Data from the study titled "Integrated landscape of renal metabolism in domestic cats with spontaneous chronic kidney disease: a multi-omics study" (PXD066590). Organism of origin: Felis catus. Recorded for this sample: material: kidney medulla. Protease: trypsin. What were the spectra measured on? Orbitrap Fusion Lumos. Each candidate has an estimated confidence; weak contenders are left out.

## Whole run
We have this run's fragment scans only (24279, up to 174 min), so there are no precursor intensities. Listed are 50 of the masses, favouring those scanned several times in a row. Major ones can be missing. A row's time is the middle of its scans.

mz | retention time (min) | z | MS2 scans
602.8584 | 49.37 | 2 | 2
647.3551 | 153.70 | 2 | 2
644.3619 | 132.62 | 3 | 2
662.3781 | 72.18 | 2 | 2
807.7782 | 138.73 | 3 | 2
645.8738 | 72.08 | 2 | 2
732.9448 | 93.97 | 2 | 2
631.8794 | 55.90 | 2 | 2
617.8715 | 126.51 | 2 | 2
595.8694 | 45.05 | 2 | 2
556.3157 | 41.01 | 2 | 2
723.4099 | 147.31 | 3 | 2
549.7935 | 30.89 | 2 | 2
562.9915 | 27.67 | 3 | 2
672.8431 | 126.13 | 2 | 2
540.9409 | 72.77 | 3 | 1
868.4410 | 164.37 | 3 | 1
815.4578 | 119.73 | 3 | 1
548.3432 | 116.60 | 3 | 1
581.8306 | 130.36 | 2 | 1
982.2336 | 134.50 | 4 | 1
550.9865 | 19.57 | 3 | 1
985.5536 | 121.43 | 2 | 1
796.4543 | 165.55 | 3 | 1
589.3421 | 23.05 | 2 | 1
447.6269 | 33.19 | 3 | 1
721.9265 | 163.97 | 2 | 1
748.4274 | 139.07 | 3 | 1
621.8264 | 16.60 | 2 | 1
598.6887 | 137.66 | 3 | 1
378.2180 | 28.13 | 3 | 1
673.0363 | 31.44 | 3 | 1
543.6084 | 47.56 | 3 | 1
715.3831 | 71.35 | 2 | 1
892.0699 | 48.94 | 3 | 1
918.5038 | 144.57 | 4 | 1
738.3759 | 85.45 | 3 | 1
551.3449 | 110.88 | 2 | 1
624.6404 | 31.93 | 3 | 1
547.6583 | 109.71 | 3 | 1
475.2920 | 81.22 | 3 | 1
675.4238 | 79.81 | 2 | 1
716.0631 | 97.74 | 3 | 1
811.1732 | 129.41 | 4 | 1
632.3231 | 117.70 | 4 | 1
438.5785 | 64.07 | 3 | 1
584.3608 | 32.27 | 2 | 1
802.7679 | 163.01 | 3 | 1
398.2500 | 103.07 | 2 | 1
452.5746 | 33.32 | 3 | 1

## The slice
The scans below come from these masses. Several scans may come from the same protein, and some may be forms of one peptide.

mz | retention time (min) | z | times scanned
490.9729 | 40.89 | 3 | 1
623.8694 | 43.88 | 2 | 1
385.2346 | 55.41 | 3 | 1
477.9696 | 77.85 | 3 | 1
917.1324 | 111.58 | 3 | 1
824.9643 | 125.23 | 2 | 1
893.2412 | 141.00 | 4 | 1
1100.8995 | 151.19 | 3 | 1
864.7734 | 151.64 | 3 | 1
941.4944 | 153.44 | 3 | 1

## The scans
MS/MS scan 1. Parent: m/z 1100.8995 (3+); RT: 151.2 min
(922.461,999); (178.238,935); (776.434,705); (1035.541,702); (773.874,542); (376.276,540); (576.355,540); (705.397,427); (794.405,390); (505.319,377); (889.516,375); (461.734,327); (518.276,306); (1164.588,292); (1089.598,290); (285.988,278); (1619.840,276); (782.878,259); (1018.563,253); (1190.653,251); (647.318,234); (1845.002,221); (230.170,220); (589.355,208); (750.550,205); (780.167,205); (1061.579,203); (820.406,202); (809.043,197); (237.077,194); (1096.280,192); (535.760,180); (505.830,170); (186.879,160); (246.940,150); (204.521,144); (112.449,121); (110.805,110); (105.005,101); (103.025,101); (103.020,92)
Call: [+229.1629]-YWSQQIEESTTVITSQTAEIAEAEK[+229.1629]
Est. probability: 99%
Protein: IF rod domain-containing protein (KRT18, A0ABI8AM73)
Peaks accounted for:
y1: 376.276
y2: 505.319
y3: 576.355
y4: 705.397
y5: 776.434
y6: 889.516
y7: 1018.563
y8: 1089.598
y9: 1190.653
b4: 794.405
b5: 922.461
b6: 1035.541
b7: 1164.588
cleaved tag: 230.170

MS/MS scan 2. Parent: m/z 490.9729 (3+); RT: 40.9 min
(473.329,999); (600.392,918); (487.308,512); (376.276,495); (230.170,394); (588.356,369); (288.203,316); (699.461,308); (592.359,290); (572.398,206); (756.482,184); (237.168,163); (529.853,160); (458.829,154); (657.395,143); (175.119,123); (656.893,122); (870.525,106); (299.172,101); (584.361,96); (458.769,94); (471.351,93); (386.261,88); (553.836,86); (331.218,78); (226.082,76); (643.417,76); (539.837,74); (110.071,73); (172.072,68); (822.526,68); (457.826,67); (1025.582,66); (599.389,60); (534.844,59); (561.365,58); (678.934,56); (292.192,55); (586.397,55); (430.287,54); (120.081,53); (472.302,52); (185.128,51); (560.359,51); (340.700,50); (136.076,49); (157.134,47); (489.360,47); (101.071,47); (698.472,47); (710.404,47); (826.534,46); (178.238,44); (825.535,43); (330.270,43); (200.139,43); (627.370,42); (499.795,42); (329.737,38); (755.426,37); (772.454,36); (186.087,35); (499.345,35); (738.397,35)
Call: [+229.1629]-TVGIVGNQPK[+229.1629]
Est. probability: 99%
Protein: Propionyl-CoA carboxylase beta chain, mitochondrial (PCCB, A0ABI7ZI80)
Peaks accounted for:
y1: 376.276
y2: 473.329
y2^2: 237.168
y5: 772.454
b1: 331.218
b2: 430.287
b3: 487.308
b4: 600.392
b5: 699.461
b6: 756.482
b7: 870.525
y3-NH3: 584.361
y5-NH3: 755.426
a4: 572.398
internal GN: 172.072
immonium Q: 101.071
cleaved tag: 230.170

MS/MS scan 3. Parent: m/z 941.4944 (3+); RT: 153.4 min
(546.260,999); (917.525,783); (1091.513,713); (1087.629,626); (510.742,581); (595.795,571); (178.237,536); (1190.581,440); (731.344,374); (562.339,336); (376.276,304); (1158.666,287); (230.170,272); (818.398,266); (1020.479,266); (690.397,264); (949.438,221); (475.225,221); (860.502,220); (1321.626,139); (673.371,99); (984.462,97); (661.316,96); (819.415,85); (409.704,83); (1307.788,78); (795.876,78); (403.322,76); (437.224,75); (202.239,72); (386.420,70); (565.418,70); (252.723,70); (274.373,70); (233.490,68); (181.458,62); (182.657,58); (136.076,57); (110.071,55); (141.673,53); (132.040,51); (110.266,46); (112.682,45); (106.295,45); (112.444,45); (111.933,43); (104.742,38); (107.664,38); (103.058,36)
Call: [+229.1629]-SGWGSGGMAAVMTGALAGIGGIQGEK[+229.1629] picked at isotope +1
Est. probability: 99%
Protein: IF rod domain-containing protein (KRT18, A0ABI8AM73)
Peaks accounted for:
y1: 376.276
y3: 562.339
y4: 690.397
y6: 860.502
y7: 917.525
y9: 1087.629
y10: 1158.666
b7: 818.398
b8: 949.438
b9: 1020.479
b10: 1091.513
b11: 1190.581
b12: 1321.626
y4-NH3: 673.371
cleaved tag: 230.170

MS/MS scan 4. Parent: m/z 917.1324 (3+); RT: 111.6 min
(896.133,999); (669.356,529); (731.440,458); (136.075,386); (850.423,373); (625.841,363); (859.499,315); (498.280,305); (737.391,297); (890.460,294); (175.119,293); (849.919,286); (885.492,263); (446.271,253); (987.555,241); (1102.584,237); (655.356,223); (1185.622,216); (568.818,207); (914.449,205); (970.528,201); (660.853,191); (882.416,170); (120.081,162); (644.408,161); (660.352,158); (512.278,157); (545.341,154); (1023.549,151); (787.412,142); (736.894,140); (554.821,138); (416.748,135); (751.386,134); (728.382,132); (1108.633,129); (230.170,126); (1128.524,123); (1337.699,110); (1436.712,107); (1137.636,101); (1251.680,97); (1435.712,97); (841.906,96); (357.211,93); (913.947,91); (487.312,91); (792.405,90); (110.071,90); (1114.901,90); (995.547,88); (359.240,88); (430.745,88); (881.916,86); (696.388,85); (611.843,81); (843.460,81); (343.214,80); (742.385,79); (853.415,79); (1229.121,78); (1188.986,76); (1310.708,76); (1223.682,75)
Call: [+229.1629]-TRPEFYLNSYM[+15.9949]DQQSVVSAIR
Est. probability: 99%
Protein: Collagen type VI alpha 3 chain (COL6A3, A0ABI7X184)
Peaks accounted for:
y1: 175.119
y3: 359.240
y4: 446.271
y5: 545.341
y6: 644.408
y7: 731.440
y8: 859.499
y9: 987.555
y10: 1102.584
b4^2: 357.211
b5^2: 430.745
b6: 1023.549
b6^2: 512.278
b7^2: 568.818
b8^2: 625.841
b9: 1337.699
b9^2: 669.356
b12^2: 881.916
y9-NH3: 970.528
y11-CH4SO: 1185.622
y13-CH4SO: 1435.712
b4-NH3: 696.388
b5-NH3: 843.460
b9-H2O^2: 660.352
a6: 995.547
immonium F: 120.081
immonium Y: 136.075
cleaved tag: 230.170
b9-H2O^2 13C: 660.853
b12^2 13C: 882.416
y13-CH4SO 13C: 1436.712

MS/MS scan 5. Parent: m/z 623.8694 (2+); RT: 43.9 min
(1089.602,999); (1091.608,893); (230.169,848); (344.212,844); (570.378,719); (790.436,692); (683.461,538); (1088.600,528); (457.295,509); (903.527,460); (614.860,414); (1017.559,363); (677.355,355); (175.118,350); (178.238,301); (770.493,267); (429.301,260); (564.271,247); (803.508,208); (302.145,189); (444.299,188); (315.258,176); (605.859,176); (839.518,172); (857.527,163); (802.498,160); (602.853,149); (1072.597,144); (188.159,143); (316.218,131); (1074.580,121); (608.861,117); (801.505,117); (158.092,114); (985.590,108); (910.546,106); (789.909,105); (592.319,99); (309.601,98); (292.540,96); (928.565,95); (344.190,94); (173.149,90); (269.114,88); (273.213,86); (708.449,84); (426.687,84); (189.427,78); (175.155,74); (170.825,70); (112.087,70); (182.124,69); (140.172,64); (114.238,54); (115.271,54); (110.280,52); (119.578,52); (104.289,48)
Call: [+229.1629]-NILISSAGSR
Est. probability: 99%
Protein: Collagen type VI alpha 3 chain (COL6A3, A0ABI7X184)
Peaks accounted for:
y1: 175.118
y6: 564.271
y7: 677.355
y8: 790.436
y9: 903.527
b1: 344.212
b2: 457.295
b3: 570.378
b4: 683.461
b5: 770.493
b6: 857.527
b7: 928.565
b8: 985.590
y1-NH3: 158.092
y3-NH3: 302.145
b6-H2O: 839.518
b7-H2O: 910.546
a1: 316.218
a2: 429.301
p-H2O^2: 614.860
immonium R-NH3: 112.087
cleaved tag: 230.169

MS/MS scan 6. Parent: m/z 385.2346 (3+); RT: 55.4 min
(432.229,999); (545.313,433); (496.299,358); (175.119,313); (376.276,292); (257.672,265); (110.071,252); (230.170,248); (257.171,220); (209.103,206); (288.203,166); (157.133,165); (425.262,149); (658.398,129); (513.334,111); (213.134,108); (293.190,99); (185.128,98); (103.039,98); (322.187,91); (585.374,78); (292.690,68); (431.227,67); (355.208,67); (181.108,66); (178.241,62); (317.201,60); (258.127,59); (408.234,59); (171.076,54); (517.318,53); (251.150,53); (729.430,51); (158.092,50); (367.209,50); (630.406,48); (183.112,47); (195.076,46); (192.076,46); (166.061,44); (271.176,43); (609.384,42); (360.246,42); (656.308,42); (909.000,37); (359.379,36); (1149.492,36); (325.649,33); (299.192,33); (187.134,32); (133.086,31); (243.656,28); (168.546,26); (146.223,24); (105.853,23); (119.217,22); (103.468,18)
Call: [+229.1629]-SDLLAHLR
Est. probability: 99%
Protein: Collagen type VI alpha 3 chain (COL6A3, A0ABI7X184)
Peaks accounted for:
y1: 175.119
y2: 288.203
y3: 425.262
y3^2: 213.134
y4: 496.299
y5: 609.384
b1: 317.201
b2: 432.229
b3: 545.313
b4: 658.398
b5: 729.430
y1-NH3: 158.092
y2-NH3: 271.176
y3-NH3: 408.234
a3: 517.318
a4: 630.406
internal LA-CO: 157.133
internal AH-CO: 181.108
internal LA: 185.128
internal AH: 209.103
internal HL: 251.150
internal LAH: 322.187
immonium H: 110.071
cleaved tag: 230.170

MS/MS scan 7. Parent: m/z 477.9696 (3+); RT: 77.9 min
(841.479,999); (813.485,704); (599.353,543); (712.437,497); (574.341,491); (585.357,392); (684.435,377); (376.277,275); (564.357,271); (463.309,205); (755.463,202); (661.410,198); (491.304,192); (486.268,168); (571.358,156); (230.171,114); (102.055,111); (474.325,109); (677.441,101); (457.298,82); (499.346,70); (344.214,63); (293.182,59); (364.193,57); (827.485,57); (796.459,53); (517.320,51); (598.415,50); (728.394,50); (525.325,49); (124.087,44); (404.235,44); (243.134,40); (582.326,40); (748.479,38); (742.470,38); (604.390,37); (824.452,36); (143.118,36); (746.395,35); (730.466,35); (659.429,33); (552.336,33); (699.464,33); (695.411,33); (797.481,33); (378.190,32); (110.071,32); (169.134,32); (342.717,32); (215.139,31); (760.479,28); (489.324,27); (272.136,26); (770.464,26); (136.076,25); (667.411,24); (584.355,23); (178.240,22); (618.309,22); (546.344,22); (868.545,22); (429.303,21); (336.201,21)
Call: [+229.1629]-NLQVALTSK[+229.1629]
Est. probability: 99%
Protein: Collagen type VI alpha 3 chain (COL6A3, A0ABI7X184)
Peaks accounted for:
y1: 376.277
y2: 463.309
y3: 564.357
y4: 677.441
y5: 748.479
b1: 344.214
b2: 457.298
b3: 585.357
b5: 755.463
b6: 868.545
y3-H2O: 546.344
y4-H2O: 659.429
y5-H2O: 730.466
a2: 429.303
cleaved tag: 230.171

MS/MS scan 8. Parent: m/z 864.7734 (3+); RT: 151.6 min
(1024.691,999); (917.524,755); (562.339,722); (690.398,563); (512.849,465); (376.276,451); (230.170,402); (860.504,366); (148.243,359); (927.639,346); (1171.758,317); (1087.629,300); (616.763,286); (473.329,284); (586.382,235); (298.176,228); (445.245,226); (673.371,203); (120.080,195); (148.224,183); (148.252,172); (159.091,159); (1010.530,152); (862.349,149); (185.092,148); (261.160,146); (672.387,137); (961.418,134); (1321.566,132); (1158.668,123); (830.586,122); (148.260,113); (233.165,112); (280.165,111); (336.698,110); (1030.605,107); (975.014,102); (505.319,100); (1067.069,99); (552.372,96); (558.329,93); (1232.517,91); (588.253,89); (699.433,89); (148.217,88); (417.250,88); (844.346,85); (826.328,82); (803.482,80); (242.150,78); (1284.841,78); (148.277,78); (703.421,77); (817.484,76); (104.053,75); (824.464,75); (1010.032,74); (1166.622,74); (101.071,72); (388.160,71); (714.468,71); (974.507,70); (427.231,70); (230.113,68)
Call: SGWGSGGMAAVMTGALAGIGGIQGEK[+229.1629]
Est. probability: 99%
Protein: IF rod domain-containing protein (KRT18, A0ABI8AM73)
Peaks accounted for:
y1: 376.276
y2: 505.319
y3: 562.339
y4: 690.398
y5: 803.482
y6: 860.504
y7: 917.524
y8: 1030.605
y9: 1087.629
y10: 1158.668
b4: 388.160
b10: 862.349
b11: 961.418
b15: 1321.566
y4-H2O: 672.387
y4-NH3: 673.371
y4-H2O^2: 336.698
b10-H2O: 844.346
b14-H2O: 1232.517
internal TGA: 230.113
internal AAV: 242.150
immonium Q: 101.071
immonium M: 104.053
immonium W: 159.091
cleaved tag: 230.170

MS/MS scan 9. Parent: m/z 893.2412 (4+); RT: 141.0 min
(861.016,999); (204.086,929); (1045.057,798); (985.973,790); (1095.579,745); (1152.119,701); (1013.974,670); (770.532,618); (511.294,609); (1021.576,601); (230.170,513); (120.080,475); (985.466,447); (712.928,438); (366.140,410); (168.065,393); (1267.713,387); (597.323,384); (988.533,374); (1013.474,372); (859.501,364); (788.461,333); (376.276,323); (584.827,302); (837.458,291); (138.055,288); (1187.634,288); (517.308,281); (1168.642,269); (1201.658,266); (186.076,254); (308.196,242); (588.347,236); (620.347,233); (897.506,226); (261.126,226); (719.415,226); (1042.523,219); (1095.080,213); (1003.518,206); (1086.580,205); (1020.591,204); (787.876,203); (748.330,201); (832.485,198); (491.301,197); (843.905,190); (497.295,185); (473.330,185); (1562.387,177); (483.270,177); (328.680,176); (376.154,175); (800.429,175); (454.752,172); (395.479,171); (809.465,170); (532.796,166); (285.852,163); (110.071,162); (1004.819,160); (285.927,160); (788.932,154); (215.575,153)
Call: LDQRVPQIAFVITGGK[+229.1629]SVEDAQEASLALTQR
Est. probability: 90%
Protein: Collagen type VI alpha 3 chain (COL6A3, A0ABI7X184)
Peaks accounted for:
y4: 517.308
y5: 588.347
y7: 788.461
y8: 859.501
y9: 988.533
y11: 1187.634
y18^2: 1045.057
y19^2: 1095.579
y20^2: 1152.119
y21^2: 1201.658
b7: 837.458
b9: 1021.576
b9^2: 511.294
b10: 1168.642
b10^2: 584.827
b11: 1267.713
b17^2: 1020.591
y19-H2O^2: 1086.580
a7: 809.465
immonium F: 120.080
cleaved tag: 230.170

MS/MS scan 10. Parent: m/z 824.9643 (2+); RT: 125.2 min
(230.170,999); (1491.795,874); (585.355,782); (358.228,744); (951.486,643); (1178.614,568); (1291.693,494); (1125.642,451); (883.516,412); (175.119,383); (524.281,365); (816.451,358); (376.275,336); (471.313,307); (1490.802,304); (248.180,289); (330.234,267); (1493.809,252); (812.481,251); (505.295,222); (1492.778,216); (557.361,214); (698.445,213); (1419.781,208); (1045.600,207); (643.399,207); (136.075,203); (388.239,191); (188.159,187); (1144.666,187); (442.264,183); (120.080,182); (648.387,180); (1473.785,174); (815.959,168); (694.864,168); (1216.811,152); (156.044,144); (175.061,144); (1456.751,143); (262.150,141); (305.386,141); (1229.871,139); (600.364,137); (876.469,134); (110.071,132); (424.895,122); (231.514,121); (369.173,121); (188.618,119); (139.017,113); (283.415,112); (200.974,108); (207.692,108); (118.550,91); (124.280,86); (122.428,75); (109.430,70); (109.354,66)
Call: [+229.1629]-QINIGGALEYVSR
Est. probability: 99%
Protein: Collagen type VI alpha 3 chain (COL6A3, A0ABI7X184)
Peaks accounted for:
y1: 175.119
y2: 262.150
y4: 524.281
y9: 951.486
y11: 1178.614
y12: 1291.693
b1: 358.228
b2: 471.313
b3: 585.355
b4: 698.445
b6: 812.481
b7: 883.516
b9: 1125.642
a1: 330.234
a3: 557.361
p-H2O^2: 815.959
p-NH3^2: 816.451
immonium Y: 136.075
cleaved tag: 230.170

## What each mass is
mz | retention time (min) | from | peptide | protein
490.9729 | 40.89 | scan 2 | [+229.1629]-TVGIVGNQPK[+229.1629] | PCCB
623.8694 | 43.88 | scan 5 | [+229.1629]-NILISSAGSR | COL6A3
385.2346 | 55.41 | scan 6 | [+229.1629]-SDLLAHLR | COL6A3
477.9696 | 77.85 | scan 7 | [+229.1629]-NLQVALTSK[+229.1629] | COL6A3
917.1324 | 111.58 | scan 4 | [+229.1629]-TRPEFYLNSYM[+15.9949]DQQSVVSAIR | COL6A3
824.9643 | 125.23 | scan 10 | [+229.1629]-QINIGGALEYVSR | COL6A3
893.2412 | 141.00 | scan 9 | LDQRVPQIAFVITGGK[+229.1629]SVEDAQEASLALTQR | COL6A3
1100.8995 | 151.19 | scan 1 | [+229.1629]-YWSQQIEESTTVITSQTAEIAEAEK[+229.1629] | KRT18
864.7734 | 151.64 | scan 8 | SGWGSGGMAAVMTGALAGIGGIQGEK[+229.1629] | KRT18
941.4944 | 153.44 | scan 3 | [+229.1629]-SGWGSGGMAAVMTGALAGIGGIQGEK[+229.1629] picked at isotope +1 | KRT18

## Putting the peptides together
- Scans 1, 3 and 8: 2 peptides of IF rod domain-containing protein (KRT18, A0ABI8AM73). These scans cover residues 56-81 and 270-294 of its 430 residues.
- Scans 4, 5, 6, 7, 9 and 10: 6 peptides of Collagen type VI alpha 3 chain (COL6A3, A0ABI7X184). These scans cover residues 494-501, 870-890, 912-921, 1103-1115, 1533-1563 and 2269-2277 of its 2972 residues.